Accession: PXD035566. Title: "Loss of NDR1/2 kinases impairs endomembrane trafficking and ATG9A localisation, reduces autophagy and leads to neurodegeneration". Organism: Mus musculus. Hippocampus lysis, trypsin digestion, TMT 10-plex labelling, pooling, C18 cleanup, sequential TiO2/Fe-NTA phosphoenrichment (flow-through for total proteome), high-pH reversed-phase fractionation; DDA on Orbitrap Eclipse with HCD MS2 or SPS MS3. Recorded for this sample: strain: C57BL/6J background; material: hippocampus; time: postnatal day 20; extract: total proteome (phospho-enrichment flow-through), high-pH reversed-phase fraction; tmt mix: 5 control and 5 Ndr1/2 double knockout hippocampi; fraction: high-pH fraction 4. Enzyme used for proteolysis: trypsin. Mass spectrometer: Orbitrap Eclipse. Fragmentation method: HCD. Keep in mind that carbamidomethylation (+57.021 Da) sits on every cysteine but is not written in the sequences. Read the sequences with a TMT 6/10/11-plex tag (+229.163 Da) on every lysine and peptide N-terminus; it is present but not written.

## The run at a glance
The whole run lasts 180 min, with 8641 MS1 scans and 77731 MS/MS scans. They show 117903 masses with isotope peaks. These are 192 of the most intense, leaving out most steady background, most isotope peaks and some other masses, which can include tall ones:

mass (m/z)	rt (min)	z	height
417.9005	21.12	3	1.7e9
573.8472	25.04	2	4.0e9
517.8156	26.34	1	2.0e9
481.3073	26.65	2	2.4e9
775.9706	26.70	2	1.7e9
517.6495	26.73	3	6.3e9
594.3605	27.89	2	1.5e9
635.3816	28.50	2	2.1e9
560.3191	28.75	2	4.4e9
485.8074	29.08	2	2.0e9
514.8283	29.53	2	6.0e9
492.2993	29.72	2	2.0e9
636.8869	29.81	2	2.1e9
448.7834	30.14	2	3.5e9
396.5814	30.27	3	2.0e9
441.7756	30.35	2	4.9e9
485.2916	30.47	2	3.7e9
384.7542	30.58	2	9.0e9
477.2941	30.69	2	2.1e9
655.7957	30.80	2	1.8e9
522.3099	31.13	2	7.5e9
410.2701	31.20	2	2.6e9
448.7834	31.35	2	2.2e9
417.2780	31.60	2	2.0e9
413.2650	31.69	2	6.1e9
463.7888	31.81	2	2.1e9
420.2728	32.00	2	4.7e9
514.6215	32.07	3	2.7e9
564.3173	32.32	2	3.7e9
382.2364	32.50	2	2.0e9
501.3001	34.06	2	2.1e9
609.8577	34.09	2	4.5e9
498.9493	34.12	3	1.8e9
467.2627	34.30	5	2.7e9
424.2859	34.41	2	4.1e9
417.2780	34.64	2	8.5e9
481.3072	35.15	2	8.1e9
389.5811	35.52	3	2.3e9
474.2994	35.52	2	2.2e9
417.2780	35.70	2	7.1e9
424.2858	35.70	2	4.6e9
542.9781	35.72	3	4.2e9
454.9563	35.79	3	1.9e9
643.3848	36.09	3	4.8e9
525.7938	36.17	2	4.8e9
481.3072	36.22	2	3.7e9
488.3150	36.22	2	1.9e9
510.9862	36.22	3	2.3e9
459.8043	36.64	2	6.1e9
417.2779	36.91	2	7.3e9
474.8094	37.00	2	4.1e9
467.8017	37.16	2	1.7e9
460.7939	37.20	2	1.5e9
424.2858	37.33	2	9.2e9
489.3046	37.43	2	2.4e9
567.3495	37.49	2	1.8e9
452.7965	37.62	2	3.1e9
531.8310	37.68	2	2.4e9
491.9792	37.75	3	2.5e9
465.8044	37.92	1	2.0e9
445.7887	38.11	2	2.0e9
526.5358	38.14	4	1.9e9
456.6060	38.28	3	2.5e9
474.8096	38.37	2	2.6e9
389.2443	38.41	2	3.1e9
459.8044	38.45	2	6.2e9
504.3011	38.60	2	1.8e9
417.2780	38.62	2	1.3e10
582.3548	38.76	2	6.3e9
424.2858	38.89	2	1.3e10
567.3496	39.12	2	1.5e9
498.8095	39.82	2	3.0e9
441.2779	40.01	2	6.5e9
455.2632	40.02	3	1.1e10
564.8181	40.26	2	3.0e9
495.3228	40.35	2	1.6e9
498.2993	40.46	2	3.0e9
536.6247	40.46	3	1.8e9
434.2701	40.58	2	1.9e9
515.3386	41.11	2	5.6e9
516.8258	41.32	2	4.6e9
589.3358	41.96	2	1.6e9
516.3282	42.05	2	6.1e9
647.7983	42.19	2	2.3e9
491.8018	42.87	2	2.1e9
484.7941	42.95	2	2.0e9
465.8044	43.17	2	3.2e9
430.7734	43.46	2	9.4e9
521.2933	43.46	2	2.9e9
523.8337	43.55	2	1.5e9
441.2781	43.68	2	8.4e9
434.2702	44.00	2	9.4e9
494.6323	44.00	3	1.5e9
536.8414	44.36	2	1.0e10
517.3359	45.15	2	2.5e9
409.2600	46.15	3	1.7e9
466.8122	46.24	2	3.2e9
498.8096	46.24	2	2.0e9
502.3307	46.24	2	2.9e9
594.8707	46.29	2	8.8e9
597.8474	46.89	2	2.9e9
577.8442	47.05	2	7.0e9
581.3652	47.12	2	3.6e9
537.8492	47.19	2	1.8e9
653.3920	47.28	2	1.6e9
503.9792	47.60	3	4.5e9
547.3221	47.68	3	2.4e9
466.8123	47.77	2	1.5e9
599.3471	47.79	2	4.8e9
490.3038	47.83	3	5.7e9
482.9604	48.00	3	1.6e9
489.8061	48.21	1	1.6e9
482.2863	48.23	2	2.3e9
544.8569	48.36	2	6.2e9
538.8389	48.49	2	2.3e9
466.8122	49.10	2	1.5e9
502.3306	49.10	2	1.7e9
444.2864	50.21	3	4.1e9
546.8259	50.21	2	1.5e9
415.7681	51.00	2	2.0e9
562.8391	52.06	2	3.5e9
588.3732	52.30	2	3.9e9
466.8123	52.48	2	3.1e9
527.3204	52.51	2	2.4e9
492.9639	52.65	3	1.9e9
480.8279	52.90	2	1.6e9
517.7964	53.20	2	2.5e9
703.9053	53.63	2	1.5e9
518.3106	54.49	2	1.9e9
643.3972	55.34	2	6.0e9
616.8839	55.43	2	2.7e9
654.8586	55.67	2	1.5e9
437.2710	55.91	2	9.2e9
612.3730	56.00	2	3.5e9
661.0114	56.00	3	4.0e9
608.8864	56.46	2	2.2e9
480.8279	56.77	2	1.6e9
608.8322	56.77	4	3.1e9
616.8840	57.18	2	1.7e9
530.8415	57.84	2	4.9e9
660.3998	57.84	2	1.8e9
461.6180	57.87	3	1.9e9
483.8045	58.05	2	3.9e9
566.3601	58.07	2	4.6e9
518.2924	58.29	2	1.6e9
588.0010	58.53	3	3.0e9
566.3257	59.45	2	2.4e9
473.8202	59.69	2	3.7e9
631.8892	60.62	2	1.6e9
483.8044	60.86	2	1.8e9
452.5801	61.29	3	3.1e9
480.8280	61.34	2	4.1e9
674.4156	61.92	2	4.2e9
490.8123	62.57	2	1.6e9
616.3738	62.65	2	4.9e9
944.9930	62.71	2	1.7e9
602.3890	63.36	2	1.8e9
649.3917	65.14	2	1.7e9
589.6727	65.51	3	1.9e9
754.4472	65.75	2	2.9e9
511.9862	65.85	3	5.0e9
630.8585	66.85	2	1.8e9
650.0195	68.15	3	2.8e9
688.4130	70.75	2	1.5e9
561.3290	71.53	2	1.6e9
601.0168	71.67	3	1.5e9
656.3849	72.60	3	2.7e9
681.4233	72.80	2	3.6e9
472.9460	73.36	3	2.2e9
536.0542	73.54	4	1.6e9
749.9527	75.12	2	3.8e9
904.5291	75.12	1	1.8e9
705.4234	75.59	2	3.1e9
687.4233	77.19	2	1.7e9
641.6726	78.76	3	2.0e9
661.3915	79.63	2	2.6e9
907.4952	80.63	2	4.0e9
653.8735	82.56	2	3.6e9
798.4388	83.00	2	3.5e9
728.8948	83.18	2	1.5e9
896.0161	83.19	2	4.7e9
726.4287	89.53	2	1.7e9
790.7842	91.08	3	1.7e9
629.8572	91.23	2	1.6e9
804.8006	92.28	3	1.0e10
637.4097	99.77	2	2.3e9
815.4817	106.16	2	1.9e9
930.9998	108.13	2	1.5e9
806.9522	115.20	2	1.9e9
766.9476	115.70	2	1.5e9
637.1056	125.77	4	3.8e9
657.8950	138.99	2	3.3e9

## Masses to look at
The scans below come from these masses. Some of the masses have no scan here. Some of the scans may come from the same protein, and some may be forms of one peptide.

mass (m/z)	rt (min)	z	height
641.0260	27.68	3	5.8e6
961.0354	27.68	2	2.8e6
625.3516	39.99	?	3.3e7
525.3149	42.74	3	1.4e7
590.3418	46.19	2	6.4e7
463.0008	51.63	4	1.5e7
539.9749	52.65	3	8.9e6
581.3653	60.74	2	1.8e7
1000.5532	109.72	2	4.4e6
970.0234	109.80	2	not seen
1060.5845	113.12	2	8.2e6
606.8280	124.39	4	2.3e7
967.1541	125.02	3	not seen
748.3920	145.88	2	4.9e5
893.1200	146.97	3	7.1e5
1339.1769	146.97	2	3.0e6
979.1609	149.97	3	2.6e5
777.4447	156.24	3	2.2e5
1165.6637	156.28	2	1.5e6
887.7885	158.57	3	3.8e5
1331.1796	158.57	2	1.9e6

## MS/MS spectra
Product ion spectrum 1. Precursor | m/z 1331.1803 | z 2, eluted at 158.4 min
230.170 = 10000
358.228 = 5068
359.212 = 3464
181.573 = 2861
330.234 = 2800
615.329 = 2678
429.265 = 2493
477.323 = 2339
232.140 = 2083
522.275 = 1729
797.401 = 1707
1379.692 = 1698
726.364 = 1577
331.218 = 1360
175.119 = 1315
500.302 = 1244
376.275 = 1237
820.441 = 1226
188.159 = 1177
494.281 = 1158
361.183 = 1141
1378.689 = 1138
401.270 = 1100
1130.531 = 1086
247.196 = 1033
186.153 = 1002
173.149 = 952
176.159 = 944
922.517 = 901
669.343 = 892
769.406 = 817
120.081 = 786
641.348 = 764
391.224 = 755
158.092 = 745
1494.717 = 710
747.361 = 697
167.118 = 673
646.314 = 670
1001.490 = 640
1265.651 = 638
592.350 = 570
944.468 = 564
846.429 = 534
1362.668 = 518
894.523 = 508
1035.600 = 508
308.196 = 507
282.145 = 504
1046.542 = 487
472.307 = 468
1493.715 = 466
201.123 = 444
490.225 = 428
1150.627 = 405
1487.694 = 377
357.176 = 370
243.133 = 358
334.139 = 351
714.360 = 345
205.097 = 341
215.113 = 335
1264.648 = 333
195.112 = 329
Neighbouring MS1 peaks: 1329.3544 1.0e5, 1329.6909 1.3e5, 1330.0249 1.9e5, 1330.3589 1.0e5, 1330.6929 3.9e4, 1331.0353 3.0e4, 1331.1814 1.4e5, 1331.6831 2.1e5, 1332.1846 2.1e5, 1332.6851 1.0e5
Sequences that fit:
#1 EYFGAFGEIENIELPMDTK, very high
Source protein: Heterogeneous nuclear ribonucleoprotein D-like (Hnrnpdl, Q9Z130)
Interpreted peaks:
| m/z | ion |
|---|---|
| 230.170 | tag ion |
| 359.212 | b1 |
| 477.323 | y2 |
| 522.275 | b2 |
| 797.401 | b5 |
| 726.364 | b4 |
| 331.218 | a1 |
| 376.275 | y1 |
| 820.441 | y5 |
| 494.281 | a2 |
| 1130.531 | b8 |
| 669.343 | b3 |
| 769.406 | a5 |
| 120.081 | immonium F |
| 641.348 | a3 |
| 1001.490 | b7 |
| 592.350 | y3 |
| 944.468 | b6 |
| 357.176 | internal IEN |
| 334.139 | internal FGE |

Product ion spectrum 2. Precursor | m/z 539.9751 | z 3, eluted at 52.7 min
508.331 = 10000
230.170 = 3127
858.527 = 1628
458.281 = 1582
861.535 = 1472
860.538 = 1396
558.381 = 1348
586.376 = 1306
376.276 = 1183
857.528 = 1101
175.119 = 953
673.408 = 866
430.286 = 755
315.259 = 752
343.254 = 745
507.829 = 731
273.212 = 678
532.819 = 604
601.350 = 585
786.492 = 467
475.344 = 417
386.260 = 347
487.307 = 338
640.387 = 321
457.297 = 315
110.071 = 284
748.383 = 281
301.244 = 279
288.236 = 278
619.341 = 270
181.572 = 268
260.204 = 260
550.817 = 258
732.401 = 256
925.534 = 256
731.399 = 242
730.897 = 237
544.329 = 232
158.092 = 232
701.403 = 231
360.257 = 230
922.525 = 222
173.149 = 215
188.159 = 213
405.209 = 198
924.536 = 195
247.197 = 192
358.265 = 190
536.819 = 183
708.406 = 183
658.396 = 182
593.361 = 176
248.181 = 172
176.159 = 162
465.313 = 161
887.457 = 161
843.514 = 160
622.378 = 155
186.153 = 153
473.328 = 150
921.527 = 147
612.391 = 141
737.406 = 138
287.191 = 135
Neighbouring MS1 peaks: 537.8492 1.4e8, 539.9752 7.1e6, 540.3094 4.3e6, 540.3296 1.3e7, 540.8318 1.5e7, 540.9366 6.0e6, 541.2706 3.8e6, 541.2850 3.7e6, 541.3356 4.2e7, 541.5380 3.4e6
Sequences that fit:
#1 GVASGLRETITER, high
Source protein: PI-PLC X domain-containing protein 3 (Plcxd3, Q8BLJ3)
Interpreted peaks:
| m/z | ion |
|---|---|
| 230.170 | tag ion |
| 175.119 | y1 |
| 601.350 | b5 |
| 386.260 | b2 |
| 457.297 | b3 |
| 748.383 | y6 |
| 619.341 | y5 |
| 550.817 | b9++ |
| 544.329 | b4 |
| 158.092 | y1-NH3 |
| 405.209 | y3 |
| 358.265 | a2 |
| 887.457 | y7-NH3 |
| 287.191 | b1 |

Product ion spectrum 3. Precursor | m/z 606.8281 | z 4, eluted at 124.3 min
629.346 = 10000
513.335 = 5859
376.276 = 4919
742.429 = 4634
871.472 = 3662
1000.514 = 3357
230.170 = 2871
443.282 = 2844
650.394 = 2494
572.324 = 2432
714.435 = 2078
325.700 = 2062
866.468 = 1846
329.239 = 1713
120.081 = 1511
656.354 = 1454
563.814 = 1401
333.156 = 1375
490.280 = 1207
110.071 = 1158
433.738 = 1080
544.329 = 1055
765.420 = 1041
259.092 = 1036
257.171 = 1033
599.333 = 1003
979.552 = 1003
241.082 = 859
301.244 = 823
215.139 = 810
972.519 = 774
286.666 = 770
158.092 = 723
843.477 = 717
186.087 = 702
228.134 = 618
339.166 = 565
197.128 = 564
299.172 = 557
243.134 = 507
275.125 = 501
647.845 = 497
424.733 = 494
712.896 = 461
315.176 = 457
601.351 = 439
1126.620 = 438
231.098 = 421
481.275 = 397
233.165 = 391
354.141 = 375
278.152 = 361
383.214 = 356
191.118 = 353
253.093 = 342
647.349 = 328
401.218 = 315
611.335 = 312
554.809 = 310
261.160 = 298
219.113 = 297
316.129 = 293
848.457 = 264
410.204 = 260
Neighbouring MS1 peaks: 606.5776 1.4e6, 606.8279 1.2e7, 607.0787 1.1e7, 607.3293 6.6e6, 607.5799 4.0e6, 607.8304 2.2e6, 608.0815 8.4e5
Sequences that fit:
#1 VNEGLEEINAFLTDHHK, very high
Source protein: PI-PLC X domain-containing protein 3 (Plcxd3, Q8BLJ3)
Interpreted peaks:
| m/z | ion |
|---|---|
| 629.346 | b4 |
| 513.335 | y2 |
| 376.276 | y1 |
| 742.429 | b5 |
| 871.472 | b6 |
| 1000.514 | b7 |
| 230.170 | tag ion |
| 443.282 | b2 |
| 650.394 | y3 |
| 572.324 | b3 |
| 714.435 | a5 |
| 325.700 | y3++ |
| 866.468 | y5 |
| 329.239 | b1 |
| 120.081 | immonium F |
| 656.354 | y9++ |
| 563.814 | y7++ |
| 333.156 | internal NAF |
| 490.280 | y6++ |
| 110.071 | immonium H |
| 433.738 | y5++ |
| 544.329 | a3 |
| 765.420 | y4 |
| 259.092 | internal EE |
| 257.171 | y2++ |
| 599.333 | y8++ |
| 979.552 | y6 |
| 241.082 | internal EE-H2O |
| 301.244 | a1 |
| 215.139 | internal LT |
| 972.519 | a7 |
| 158.092 | internal NA-CO |
| 843.477 | a6 |
| 186.087 | internal NA |
| 228.134 | internal IN |
| 197.128 | internal LT-H2O |
| 299.172 | internal INA |
| 243.134 | internal LE |
| 275.125 | internal HH |
| 647.845 | y9-NH3++ |
| 424.733 | y5-H2O++ |
| 712.896 | y10++ |
| 601.351 | a4 |
| 1126.620 | y7 |
| 231.098 | internal EE-CO |
| 481.275 | y6-H2O++ |
| 233.165 | internal FL-CO |
| 354.141 | internal TDH |
| 383.214 | y4++ |
| 191.118 | internal AF-CO |
| 253.093 | internal DH |
| 647.349 | y9-H2O++ |
| 611.335 | b4-H2O |
| 554.809 | y7-H2O++ |
| 261.160 | internal FL |
| 219.113 | internal AF |
| 848.457 | y5-H2O |

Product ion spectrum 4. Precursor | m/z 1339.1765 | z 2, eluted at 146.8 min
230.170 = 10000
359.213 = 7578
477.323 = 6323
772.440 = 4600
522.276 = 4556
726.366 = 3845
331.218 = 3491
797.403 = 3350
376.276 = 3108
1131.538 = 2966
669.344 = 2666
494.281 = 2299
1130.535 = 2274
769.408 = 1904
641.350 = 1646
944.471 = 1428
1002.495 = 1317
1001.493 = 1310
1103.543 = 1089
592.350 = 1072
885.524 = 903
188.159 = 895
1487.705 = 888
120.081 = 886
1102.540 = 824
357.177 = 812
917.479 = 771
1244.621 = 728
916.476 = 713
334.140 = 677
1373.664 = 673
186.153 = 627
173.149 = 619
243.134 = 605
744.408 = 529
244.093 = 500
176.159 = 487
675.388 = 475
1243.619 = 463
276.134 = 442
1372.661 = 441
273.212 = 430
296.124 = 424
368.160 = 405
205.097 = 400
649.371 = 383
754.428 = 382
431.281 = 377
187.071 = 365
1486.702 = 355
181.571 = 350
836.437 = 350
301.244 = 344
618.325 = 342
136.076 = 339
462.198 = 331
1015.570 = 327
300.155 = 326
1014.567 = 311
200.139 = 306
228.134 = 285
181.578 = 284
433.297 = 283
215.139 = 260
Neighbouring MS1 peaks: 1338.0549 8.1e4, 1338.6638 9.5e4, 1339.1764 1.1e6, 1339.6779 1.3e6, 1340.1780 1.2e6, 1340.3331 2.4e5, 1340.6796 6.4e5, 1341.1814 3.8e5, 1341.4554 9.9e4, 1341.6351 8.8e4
Against scan 1, this peptide measures about 15.99 Da heavier. Recurring here: scan 1's b4, b5, b6, b7, b8, y1, y2 and y3. Shifted by that mass: that scan's y5 to 836.437.
Sequences that fit:
#1 EYFGAFGEIENIELPM(+15.99)DTK, very high
Source protein: Heterogeneous nuclear ribonucleoprotein D-like (Hnrnpdl, Q9Z130)
Interpreted peaks:
| m/z | ion |
|---|---|
| 230.170 | tag ion |
| 359.213 | b1 |
| 477.323 | y2 |
| 772.440 | y5-CH4SO |
| 522.276 | b2 |
| 726.366 | b4 |
| 331.218 | a1 |
| 797.403 | b5 |
| 376.276 | y1 |
| 1131.538 | b8 isotope |
| 669.344 | b3 |
| 494.281 | a2 |
| 1130.535 | b8 |
| 769.408 | a5 |
| 641.350 | a3 |
| 944.471 | b6 |
| 1002.495 | b7 isotope |
| 1001.493 | b7 |
| 1103.543 | a8 isotope |
| 592.350 | y3 |
| 885.524 | y6-CH4SO |
| 120.081 | immonium F |
| 1102.540 | a8 |
| 357.177 | internal IEN |
| 917.479 | a6 isotope |
| 916.476 | a6 |
| 334.140 | internal FGE |
| 1373.664 | b10 isotope |
| 243.134 | internal EI |
| 244.093 | internal EN |
| 675.388 | y4-CH4SO |
| 1243.619 | b9 |
| 276.134 | internal FGA |
| 1372.661 | b10 |
| 368.160 | internal YFG |
| 205.097 | internal FG |
| 187.071 | internal GE |
| 1486.702 | b11 |
| 836.437 | y5 |
| 136.076 | immonium Y |
| 1015.570 | y7-CH4SO isotope |
| 300.155 | internal GEI |
| 1014.567 | y7-CH4SO |
| 200.139 | internal NI-CO |
| 228.134 | internal NI |
| 215.139 | internal EI-CO |

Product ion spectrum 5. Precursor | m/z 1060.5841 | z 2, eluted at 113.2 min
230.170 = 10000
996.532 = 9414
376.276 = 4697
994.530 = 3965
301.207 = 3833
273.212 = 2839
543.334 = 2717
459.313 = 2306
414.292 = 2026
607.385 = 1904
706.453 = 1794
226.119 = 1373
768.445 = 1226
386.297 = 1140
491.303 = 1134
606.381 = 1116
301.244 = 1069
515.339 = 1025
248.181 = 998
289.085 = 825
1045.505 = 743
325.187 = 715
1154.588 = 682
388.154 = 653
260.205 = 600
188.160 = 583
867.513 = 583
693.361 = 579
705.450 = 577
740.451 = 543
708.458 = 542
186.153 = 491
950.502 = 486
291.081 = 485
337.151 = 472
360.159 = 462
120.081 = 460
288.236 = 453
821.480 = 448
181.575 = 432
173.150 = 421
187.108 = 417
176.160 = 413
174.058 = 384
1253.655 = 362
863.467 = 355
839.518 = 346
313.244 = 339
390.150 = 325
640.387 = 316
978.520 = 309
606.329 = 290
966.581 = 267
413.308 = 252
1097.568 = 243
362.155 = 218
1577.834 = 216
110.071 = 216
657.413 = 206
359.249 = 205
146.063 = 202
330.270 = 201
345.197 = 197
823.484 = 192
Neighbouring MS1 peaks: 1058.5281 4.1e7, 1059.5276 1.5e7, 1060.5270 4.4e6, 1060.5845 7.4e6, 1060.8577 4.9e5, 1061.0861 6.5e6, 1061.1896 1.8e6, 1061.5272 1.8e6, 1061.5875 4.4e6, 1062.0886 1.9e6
Sequences that fit:
#1 AIEPQVVGFSGLSDDK, very high
Source protein: BAG family molecular chaperone regulator 5 (Bag5, Q8CI32)
Interpreted peaks:
| m/z | ion |
|---|---|
| 230.170 | tag ion |
| 376.276 | y1 |
| 301.207 | b1 |
| 273.212 | a1 |
| 543.334 | b3 |
| 414.292 | b2 |
| 768.445 | b5 |
| 386.297 | a2 |
| 491.303 | y2 |
| 515.339 | a3 |
| 325.187 | internal PQV |
| 1154.588 | y9 |
| 867.513 | b6 |
| 693.361 | y4 |
| 740.451 | a5 |
| 950.502 | y7 |
| 120.081 | immonium F |
| 1253.655 | y10 |
| 863.467 | y6 |
| 839.518 | a6 |
| 640.387 | b4 |
| 606.329 | y3 |
| 966.581 | b7 |
| 1097.568 | y8 |
| 1577.834 | y13 |
| 359.249 | y1-NH3 |

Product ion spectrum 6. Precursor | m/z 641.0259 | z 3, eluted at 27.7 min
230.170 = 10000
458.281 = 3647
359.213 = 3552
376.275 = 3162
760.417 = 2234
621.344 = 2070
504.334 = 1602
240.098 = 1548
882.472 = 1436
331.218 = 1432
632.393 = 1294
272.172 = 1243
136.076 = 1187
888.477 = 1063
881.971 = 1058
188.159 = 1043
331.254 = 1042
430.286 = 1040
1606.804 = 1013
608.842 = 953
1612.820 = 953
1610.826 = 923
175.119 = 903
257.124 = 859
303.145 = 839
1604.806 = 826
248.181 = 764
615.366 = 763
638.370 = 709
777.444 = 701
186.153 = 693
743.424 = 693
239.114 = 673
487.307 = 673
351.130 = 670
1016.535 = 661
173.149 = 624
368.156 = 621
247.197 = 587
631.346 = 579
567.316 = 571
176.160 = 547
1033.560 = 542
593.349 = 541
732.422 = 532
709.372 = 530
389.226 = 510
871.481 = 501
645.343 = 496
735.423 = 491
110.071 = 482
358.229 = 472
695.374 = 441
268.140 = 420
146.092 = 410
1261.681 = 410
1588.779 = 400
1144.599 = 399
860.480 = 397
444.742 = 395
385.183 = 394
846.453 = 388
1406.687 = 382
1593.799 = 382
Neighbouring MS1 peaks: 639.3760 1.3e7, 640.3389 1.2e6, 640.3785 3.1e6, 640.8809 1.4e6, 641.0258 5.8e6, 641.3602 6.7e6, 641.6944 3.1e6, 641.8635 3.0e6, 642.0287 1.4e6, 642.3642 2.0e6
Sequences that fit:
#1 EVYRQQQQQQK, very high
Source protein: Heterogeneous nuclear ribonucleoprotein D-like (Hnrnpdl, Q9Z130)
Interpreted peaks:
| m/z | ion |
|---|---|
| 230.170 | tag ion |
| 458.281 | b2 |
| 359.213 | b1 |
| 376.275 | y1 |
| 760.417 | b4-NH3 |
| 621.344 | b3 |
| 504.334 | y2 |
| 331.218 | a1 |
| 632.393 | y3 |
| 136.076 | immonium Y |
| 888.477 | b5-NH3 |
| 430.286 | a2 |
| 257.124 | internal QQ |
| 615.366 | y3-NH3 |
| 777.444 | b4 |
| 743.424 | y4-NH3 |
| 487.307 | y2-NH3 |
| 1016.535 | b6-NH3 |
| 1033.560 | b6 |
| 593.349 | a3 |
| 709.372 | b9++ |
| 389.226 | b4++ |
| 871.481 | y5-NH3 |
| 645.343 | b8++ |
| 1144.599 | b7-NH3 |
| 444.742 | b5-NH3++ |
| 385.183 | internal QQQ |

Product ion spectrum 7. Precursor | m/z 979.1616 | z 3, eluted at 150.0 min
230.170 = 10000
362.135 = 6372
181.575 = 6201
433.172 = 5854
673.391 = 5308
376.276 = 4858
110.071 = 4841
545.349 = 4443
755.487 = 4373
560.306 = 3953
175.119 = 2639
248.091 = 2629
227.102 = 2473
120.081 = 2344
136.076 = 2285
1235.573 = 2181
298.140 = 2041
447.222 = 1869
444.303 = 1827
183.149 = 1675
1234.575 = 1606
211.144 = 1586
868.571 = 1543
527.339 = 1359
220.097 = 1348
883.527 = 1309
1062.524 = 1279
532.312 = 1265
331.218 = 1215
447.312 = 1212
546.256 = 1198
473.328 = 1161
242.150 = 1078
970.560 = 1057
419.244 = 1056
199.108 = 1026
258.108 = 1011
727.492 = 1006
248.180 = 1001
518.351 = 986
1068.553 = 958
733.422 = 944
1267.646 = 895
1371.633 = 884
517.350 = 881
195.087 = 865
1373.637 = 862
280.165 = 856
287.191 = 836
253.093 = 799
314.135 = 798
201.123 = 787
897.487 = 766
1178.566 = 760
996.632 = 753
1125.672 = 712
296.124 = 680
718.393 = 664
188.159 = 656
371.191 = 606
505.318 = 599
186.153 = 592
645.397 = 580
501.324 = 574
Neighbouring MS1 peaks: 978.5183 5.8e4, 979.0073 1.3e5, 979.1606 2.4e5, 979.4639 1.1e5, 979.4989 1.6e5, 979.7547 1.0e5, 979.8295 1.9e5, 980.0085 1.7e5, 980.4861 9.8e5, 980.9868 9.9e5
Sequences that fit:
#1 TLTPIIQEYFEHGDTNEVAEMLR, very high
Source protein: Programmed cell death protein 4 (Pdcd4, Q61823)
Interpreted peaks:
| m/z | ion |
|---|---|
| 230.170 | tag ion |
| 110.071 | immonium H |
| 545.349 | b3 |
| 755.487 | b5 |
| 175.119 | y1 |
| 120.081 | immonium F |
| 136.076 | immonium Y |
| 1235.573 | y11 isotope |
| 444.303 | b2 |
| 1234.575 | y11 |
| 868.571 | b6 |
| 527.339 | b3-H2O |
| 1062.524 | y9 |
| 331.218 | b1 |
| 419.244 | y3 |
| 727.492 | a5 |
| 1371.633 | y12 |
| 517.350 | a3 |
| 996.632 | b7 |
| 1125.672 | b8 |
| 718.393 | y6 |
| 371.191 | internal IQE |

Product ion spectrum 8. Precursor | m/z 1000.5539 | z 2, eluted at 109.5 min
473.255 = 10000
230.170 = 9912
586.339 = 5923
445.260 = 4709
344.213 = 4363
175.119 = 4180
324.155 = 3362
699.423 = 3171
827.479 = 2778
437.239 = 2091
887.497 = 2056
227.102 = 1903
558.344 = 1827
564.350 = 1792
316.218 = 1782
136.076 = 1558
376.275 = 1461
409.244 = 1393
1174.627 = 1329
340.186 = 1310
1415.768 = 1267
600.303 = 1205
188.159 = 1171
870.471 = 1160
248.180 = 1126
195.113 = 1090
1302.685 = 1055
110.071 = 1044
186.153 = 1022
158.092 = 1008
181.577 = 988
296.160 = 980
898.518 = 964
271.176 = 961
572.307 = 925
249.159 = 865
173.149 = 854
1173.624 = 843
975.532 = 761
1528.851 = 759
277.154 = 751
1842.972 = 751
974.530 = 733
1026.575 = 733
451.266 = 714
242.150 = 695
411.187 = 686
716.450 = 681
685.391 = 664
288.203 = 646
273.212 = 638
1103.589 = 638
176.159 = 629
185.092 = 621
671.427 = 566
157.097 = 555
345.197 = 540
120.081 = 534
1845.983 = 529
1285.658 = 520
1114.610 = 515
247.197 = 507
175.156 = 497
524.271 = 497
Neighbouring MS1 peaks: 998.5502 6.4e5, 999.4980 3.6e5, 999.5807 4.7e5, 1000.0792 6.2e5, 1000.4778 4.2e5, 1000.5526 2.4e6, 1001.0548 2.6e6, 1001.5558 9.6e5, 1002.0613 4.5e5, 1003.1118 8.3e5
Sequences that fit:
#1 NELLQAQSPPELYLR, very high
Source protein: BAG family molecular chaperone regulator 5 (Bag5, Q8CI32)
Interpreted peaks:
| m/z | ion |
|---|---|
| 473.255 | b2 |
| 230.170 | tag ion |
| 586.339 | b3 |
| 445.260 | a2 |
| 344.213 | b1 |
| 175.119 | y1 |
| 324.155 | internal PPE |
| 699.423 | b4 |
| 827.479 | b5 |
| 437.239 | internal PPEL |
| 887.497 | y7 |
| 227.102 | internal PE |
| 558.344 | a3 |
| 564.350 | y4 |
| 316.218 | a1 |
| 136.076 | immonium Y |
| 340.186 | internal PEL |
| 600.303 | internal PPELY |
| 870.471 | y7-NH3 |
| 195.113 | internal PP |
| 158.092 | y1-NH3 |
| 898.518 | b6 |
| 271.176 | y2-NH3 |
| 249.159 | internal LY-CO |
| 1173.624 | y10 |
| 975.532 | y8 isotope |
| 277.154 | internal LY |
| 974.530 | y8 |
| 1026.575 | b7 |
| 451.266 | y3 |
| 242.150 | internal LQ |
| 411.187 | internal SPPE |
| 288.203 | y2 |
| 185.092 | internal SP |
| 671.427 | a4 |
| 157.097 | internal SP-CO |

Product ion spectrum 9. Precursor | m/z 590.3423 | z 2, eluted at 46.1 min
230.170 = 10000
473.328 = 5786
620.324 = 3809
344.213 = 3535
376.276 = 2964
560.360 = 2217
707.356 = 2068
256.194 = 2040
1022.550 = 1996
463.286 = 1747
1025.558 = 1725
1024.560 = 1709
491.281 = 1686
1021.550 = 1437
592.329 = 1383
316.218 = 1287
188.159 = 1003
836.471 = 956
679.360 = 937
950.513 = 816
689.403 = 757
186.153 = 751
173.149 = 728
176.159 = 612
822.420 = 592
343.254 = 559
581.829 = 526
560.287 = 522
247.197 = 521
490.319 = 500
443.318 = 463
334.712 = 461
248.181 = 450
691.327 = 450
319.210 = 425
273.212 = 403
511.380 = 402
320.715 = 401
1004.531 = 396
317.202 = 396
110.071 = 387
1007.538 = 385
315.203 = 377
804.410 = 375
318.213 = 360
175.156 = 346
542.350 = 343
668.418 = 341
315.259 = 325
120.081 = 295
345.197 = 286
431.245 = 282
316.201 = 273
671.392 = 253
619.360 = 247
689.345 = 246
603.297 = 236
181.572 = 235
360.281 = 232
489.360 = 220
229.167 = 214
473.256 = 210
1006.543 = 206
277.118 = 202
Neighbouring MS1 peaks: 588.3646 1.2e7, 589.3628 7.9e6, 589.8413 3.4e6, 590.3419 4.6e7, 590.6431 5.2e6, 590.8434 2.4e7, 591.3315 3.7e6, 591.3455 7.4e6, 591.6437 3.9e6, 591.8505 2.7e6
Sequences that fit:
#1 SGGEMLK, high
Source protein: HEAT repeat-containing protein 5B (Heatr5b, Q8C547)
Interpreted peaks:
| m/z | ion |
|---|---|
| 230.170 | tag ion |
| 376.276 | y1 |
| 581.829 | parent-NH3++ |
| 560.287 | b4 |
| 691.327 | b5 |
| 317.202 | b1 |
| 804.410 | b6 |
| 431.245 | b3 |
| 489.360 | y2 |

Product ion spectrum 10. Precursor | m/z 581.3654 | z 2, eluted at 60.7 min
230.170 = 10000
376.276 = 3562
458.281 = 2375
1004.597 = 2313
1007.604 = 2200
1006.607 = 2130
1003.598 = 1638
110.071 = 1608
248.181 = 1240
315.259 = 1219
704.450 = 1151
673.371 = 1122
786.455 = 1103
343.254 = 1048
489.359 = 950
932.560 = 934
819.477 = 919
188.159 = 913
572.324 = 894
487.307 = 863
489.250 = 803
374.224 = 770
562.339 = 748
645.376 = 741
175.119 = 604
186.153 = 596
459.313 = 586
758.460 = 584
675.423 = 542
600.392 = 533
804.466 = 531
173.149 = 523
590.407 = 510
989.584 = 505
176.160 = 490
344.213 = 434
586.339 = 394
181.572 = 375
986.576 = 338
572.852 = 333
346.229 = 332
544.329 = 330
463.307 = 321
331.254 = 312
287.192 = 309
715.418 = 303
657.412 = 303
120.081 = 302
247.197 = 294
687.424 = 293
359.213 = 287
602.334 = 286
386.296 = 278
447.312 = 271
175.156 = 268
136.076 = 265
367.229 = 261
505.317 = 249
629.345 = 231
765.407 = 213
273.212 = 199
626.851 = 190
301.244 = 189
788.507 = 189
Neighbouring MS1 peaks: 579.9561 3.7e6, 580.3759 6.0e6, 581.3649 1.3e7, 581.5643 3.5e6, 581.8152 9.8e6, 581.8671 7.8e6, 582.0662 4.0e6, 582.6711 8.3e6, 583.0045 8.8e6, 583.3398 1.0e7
Sequences that fit:
#1 GSLLGEK, moderate
#2 GSILGEK, very low
Source protein: HEAT repeat-containing protein 5B (Heatr5b, Q8C547) (or a close relative)
Interpreted peaks for the first candidate:
| m/z | ion |
|---|---|
| 230.170 | tag ion |
| 376.276 | y1 |
| 786.455 | b6 |
| 487.307 | b3 |
| 374.224 | b2 |
| 562.339 | y3 |
| 459.313 | a3 |
| 758.460 | a6 |
| 675.423 | y4 |
| 600.392 | b4 |
| 572.852 | parent-NH3++ |
| 346.229 | a2 |
| 544.329 | y3-H2O |
| 287.192 | b1 |
| 657.412 | b5 |
| 505.317 | y2 |
| 788.507 | y5 |

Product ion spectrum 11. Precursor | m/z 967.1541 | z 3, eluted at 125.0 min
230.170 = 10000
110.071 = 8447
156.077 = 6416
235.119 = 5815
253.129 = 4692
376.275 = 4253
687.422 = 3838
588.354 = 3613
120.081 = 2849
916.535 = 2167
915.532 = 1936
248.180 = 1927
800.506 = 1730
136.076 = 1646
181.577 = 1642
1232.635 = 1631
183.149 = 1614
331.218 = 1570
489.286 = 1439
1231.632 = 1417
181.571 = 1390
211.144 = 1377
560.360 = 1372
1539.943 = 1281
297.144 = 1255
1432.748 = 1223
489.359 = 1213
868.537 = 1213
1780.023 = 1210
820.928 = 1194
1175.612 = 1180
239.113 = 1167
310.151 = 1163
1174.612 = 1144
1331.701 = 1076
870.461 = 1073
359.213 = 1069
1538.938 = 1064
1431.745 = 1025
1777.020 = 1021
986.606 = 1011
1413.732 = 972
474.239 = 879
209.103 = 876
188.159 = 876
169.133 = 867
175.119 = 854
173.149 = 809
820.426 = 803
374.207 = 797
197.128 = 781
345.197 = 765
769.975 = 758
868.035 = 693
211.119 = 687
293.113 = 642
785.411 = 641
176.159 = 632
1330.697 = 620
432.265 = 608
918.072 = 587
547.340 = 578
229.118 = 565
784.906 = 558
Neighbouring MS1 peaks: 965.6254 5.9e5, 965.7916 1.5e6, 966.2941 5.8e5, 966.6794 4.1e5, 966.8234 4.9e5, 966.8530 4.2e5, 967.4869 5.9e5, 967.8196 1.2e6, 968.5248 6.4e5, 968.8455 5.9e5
Sequences that fit: not identified

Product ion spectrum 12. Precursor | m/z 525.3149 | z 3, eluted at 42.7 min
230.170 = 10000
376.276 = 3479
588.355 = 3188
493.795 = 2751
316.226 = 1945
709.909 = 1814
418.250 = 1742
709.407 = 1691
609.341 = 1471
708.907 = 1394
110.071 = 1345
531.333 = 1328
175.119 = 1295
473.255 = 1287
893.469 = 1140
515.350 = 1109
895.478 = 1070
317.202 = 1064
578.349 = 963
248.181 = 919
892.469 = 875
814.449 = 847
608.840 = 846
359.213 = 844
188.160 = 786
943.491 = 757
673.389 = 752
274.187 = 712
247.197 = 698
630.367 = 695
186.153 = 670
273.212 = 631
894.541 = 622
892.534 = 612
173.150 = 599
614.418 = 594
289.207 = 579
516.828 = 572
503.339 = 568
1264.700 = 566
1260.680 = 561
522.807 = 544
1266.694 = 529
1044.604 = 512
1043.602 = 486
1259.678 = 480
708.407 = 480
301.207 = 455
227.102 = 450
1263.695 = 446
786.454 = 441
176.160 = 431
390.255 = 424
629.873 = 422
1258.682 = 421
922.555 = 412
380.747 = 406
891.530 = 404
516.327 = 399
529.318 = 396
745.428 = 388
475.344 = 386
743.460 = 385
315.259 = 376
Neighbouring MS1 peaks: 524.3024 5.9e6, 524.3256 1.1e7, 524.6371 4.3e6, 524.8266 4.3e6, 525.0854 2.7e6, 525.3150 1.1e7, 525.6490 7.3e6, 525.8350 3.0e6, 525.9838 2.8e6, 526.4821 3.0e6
Sequences that fit:
#1 STLGPEEVRK, very high
Source protein: HEAT repeat-containing protein 5B (Heatr5b, Q8C547)
Interpreted peaks:
| m/z | ion |
|---|---|
| 230.170 | tag ion |
| 376.276 | y1 |
| 588.355 | b4 |
| 493.795 | y6++ |
| 316.226 | y3++ |
| 418.250 | b2 |
| 531.333 | b3 |
| 515.350 | y2-NH3 |
| 317.202 | b1 |
| 814.449 | b6 |
| 943.491 | b7 |
| 614.418 | y3-NH3 |
| 289.207 | a1 |
| 503.339 | a3 |
| 1044.604 | y7 isotope |
| 1043.602 | y7 |
| 786.454 | a6 |
| 390.255 | a2 |
| 380.747 | y4++ |
| 743.460 | y4-NH3 |

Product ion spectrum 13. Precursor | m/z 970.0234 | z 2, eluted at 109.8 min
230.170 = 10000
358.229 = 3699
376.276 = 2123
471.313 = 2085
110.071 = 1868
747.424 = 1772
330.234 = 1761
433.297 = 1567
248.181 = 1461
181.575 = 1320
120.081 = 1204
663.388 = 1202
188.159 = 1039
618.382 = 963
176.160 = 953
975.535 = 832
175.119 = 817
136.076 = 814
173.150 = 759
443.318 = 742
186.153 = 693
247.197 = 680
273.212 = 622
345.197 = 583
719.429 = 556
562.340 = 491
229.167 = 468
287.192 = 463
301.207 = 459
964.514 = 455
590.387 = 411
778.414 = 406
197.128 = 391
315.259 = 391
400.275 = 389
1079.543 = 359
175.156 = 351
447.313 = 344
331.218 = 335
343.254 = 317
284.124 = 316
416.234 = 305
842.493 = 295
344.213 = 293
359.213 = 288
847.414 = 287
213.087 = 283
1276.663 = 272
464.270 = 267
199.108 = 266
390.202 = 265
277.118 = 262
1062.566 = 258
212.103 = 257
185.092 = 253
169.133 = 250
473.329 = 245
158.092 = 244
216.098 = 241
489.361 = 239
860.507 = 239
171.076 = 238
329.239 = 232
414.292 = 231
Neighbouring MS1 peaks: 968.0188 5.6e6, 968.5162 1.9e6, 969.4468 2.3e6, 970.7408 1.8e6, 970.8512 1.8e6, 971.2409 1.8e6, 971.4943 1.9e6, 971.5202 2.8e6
Sequences that fit:
#1 QLFEIDSVDTEGK, very high
Source protein: BAG family molecular chaperone regulator 5 (Bag5, Q8CI32)
Interpreted peaks:
| m/z | ion |
|---|---|
| 230.170 | tag ion |
| 358.229 | b1 |
| 376.276 | y1 |
| 471.313 | b2 |
| 747.424 | b4 |
| 330.234 | a1 |
| 433.297 | y2 |
| 120.081 | immonium F |
| 663.388 | y4 |
| 618.382 | b3 |
| 975.535 | b6 |
| 443.318 | a2 |
| 719.429 | a4 |
| 562.340 | y3 |
| 964.514 | y7 |
| 590.387 | a3 |
| 778.414 | y5 |
| 1079.543 | y8 |
| 842.493 | b5-H2O |
| 1276.663 | b9 |
| 390.202 | internal LFE |
| 277.118 | internal FE |
| 1062.566 | b7 |
| 860.507 | b5 |

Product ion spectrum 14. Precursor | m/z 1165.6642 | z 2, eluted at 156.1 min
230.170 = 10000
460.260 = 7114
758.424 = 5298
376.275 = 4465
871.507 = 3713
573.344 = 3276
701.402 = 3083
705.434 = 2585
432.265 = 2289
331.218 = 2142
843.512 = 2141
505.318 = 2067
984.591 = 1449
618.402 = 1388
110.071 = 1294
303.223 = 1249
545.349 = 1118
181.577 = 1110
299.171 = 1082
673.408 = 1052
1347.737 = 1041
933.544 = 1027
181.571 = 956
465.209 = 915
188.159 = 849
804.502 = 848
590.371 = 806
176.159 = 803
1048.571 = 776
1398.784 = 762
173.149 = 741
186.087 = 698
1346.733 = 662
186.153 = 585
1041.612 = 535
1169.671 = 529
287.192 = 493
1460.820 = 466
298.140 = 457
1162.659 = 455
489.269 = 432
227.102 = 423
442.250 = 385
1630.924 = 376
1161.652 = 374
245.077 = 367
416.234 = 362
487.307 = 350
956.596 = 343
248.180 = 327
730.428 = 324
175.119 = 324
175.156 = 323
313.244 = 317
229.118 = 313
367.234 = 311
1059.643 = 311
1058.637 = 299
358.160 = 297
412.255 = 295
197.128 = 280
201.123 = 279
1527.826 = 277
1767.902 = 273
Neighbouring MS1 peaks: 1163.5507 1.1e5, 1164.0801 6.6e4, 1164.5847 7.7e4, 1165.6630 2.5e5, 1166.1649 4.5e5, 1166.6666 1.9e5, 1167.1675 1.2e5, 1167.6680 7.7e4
Sequences that fit:
#1 TELQGLIGQLDEVSLEK, very high
Source protein: BAG family molecular chaperone regulator 5 (Bag5, Q8CI32)
Interpreted peaks:
| m/z | ion |
|---|---|
| 230.170 | tag ion |
| 460.260 | b2 |
| 758.424 | b5 |
| 376.275 | y1 |
| 871.507 | b6 |
| 573.344 | b3 |
| 701.402 | b4 |
| 705.434 | y4 |
| 432.265 | a2 |
| 331.218 | b1 |
| 843.512 | a6 |
| 505.318 | y2 |
| 984.591 | b7 |
| 618.402 | y3 |
| 303.223 | a1 |
| 545.349 | a3 |
| 299.171 | internal LQG |
| 673.408 | a4 |
| 1347.737 | y10 isotope |
| 933.544 | y6 |
| 804.502 | y5 |
| 1048.571 | y7 |
| 186.087 | internal QG |
| 1346.733 | y10 |
| 1041.612 | b8 |
| 1169.671 | b9 |
| 1162.659 | y8 isotope |
| 442.250 | b2-H2O |
| 1161.652 | y8 |
| 245.077 | internal DE |
| 487.307 | y2-H2O |
| 956.596 | a7 |
| 730.428 | a5 |
| 229.118 | internal LD |
| 358.160 | internal LDE |
| 412.255 | internal LQGL |
| 201.123 | internal SL |

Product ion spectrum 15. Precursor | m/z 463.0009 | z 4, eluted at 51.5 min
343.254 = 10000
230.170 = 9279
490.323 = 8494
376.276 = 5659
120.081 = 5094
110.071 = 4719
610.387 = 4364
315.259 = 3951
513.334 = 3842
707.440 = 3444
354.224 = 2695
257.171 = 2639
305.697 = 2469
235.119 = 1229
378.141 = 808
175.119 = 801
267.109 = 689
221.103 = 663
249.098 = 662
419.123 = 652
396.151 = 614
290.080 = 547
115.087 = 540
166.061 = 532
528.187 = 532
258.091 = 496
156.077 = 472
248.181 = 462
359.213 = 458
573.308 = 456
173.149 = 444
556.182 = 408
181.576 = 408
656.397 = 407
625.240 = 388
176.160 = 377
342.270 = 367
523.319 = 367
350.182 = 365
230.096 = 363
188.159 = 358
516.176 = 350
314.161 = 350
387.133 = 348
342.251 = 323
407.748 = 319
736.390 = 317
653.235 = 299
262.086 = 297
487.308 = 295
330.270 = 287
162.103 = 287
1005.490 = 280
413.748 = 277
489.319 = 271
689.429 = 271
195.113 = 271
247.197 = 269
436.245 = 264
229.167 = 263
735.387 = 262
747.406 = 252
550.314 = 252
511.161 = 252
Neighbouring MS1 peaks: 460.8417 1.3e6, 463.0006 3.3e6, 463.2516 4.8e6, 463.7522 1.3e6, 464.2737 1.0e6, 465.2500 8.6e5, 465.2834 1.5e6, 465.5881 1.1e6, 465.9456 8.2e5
Sequences that fit:
#1 LFPCEEHPPHK, very high
Source protein: BAG family molecular chaperone regulator 5 (Bag5, Q8CI32)
Interpreted peaks:
| m/z | ion |
|---|---|
| 343.254 | b1 |
| 230.170 | tag ion |
| 490.323 | b2 |
| 376.276 | y1 |
| 120.081 | immonium F |
| 110.071 | immonium H |
| 610.387 | y3 |
| 315.259 | a1 |
| 513.334 | y2 |
| 707.440 | y4 |
| 354.224 | y4++ |
| 257.171 | y2++ |
| 305.697 | y3++ |
| 235.119 | internal HP |
| 378.141 | internal EEH-H2O |
| 267.109 | internal EH |
| 249.098 | internal EH-H2O |
| 419.123 | internal CEE |
| 396.151 | internal EEH |
| 290.080 | internal CE |
| 258.091 | internal PC |
| 556.182 | internal CEEH |
| 230.096 | internal PC-CO |
| 516.176 | internal PCEE |
| 387.133 | internal PCE |
| 653.235 | internal PCEEH |
| 262.086 | internal CE-CO |
| 1005.490 | b6 |
| 689.429 | y4-H2O |
| 195.113 | internal PP |
| 747.406 | b4 |

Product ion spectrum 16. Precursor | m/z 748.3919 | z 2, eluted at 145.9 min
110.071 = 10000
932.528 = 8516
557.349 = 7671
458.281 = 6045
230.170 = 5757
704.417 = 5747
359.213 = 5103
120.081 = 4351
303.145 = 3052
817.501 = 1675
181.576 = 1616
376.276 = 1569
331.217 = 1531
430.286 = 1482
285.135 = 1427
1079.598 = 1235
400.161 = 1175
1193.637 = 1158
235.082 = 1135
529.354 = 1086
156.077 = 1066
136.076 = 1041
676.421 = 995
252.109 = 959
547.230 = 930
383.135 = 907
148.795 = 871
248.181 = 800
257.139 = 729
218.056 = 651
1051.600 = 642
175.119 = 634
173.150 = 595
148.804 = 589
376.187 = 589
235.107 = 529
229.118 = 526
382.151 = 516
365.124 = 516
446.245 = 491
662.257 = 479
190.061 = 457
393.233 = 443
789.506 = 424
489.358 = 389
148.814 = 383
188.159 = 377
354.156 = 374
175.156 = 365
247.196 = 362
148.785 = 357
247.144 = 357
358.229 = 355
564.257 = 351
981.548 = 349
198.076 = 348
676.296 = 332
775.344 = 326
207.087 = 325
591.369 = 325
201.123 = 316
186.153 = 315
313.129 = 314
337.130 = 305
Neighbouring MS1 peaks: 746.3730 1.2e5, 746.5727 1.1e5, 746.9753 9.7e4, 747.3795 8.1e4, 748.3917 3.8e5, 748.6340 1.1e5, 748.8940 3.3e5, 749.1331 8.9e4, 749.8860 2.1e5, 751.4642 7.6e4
Sequences that fit:
#1 EVVFLDFNHF, very high
Source protein: PI-PLC X domain-containing protein 3 (Plcxd3, Q8BLJ3)
Interpreted peaks:
| m/z | ion |
|---|---|
| 110.071 | immonium H |
| 932.528 | b6 |
| 557.349 | b3 |
| 458.281 | b2 |
| 230.170 | tag ion |
| 704.417 | b4 |
| 359.213 | b1 |
| 120.081 | immonium F |
| 303.145 | y2 |
| 817.501 | b5 |
| 331.217 | a1 |
| 430.286 | a2 |
| 285.135 | y2-H2O |
| 1079.598 | b7 |
| 400.161 | y3-NH3 |
| 1193.637 | b8 |
| 529.354 | a3 |
| 676.421 | a4 |
| 252.109 | internal NH |
| 547.230 | y4-NH3 |
| 1051.600 | a7 |
| 376.187 | internal FLD |
| 229.118 | internal LD |
| 662.257 | y5-NH3 |
| 789.506 | a5 |
| 247.144 | internal VF |
| 564.257 | y4 |
| 775.344 | y6-NH3 |
| 201.123 | internal LD-CO |

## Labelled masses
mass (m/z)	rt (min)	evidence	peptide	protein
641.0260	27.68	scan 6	EVYRQQQQQQK	Hnrnpdl
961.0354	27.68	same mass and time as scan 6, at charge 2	EVYRQQQQQQK	Hnrnpdl
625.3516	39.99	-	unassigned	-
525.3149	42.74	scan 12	STLGPEEVRK	Heatr5b
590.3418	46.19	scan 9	SGGEMLK	Heatr5b
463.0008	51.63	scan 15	LFPCEEHPPHK	Bag5
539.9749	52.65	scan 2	GVASGLRETITER	Plcxd3
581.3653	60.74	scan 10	GSLLGEK (I or L uncertain)	Heatr5b (or a close relative)
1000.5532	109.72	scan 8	NELLQAQSPPELYLR	Bag5
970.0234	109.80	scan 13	QLFEIDSVDTEGK	Bag5
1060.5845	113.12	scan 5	AIEPQVVGFSGLSDDK	Bag5
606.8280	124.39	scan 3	VNEGLEEINAFLTDHHK	Plcxd3
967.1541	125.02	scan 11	unassigned	-
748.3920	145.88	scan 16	EVVFLDFNHF	Plcxd3
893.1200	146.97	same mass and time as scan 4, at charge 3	EYFGAFGEIENIELPM(+15.99)DTK	Hnrnpdl
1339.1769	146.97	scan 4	EYFGAFGEIENIELPM(+15.99)DTK	Hnrnpdl
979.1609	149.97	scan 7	TLTPIIQEYFEHGDTNEVAEMLR	Pdcd4
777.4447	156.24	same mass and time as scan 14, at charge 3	TELQGLIGQLDEVSLEK	Bag5
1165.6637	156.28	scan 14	TELQGLIGQLDEVSLEK	Bag5
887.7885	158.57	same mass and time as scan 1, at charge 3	EYFGAFGEIENIELPMDTK	Hnrnpdl
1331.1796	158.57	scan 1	EYFGAFGEIENIELPMDTK	Hnrnpdl

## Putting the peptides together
- Scans 1, 4 and 6: 2 peptides of Heterogeneous nuclear ribonucleoprotein D-like (Hnrnpdl, Q9Z130). These scans cover residues 132-150 and 193-203 of its 301 residues.
- Scans 2, 3 and 16: 3 peptides of PI-PLC X domain-containing protein 3 (Plcxd3, Q8BLJ3). These scans cover residues 121-147 and 259-271 of its 321 residues.
- Scans 5, 8, 13, 14 and 15: 5 peptides of BAG family molecular chaperone regulator 5 (Bag5, Q8CI32). These scans cover residues 22-37, 49-61, 291-305, 308-324 and 357-367 of its 447 residues.
- Scans 9, 10 and 12: 3 peptides of HEAT repeat-containing protein 5B (Heatr5b, Q8C547). These scans cover residues 288-294, 366-372 and 842-851 of its 2070 residues. 1 of the peptides could also come from a close relative.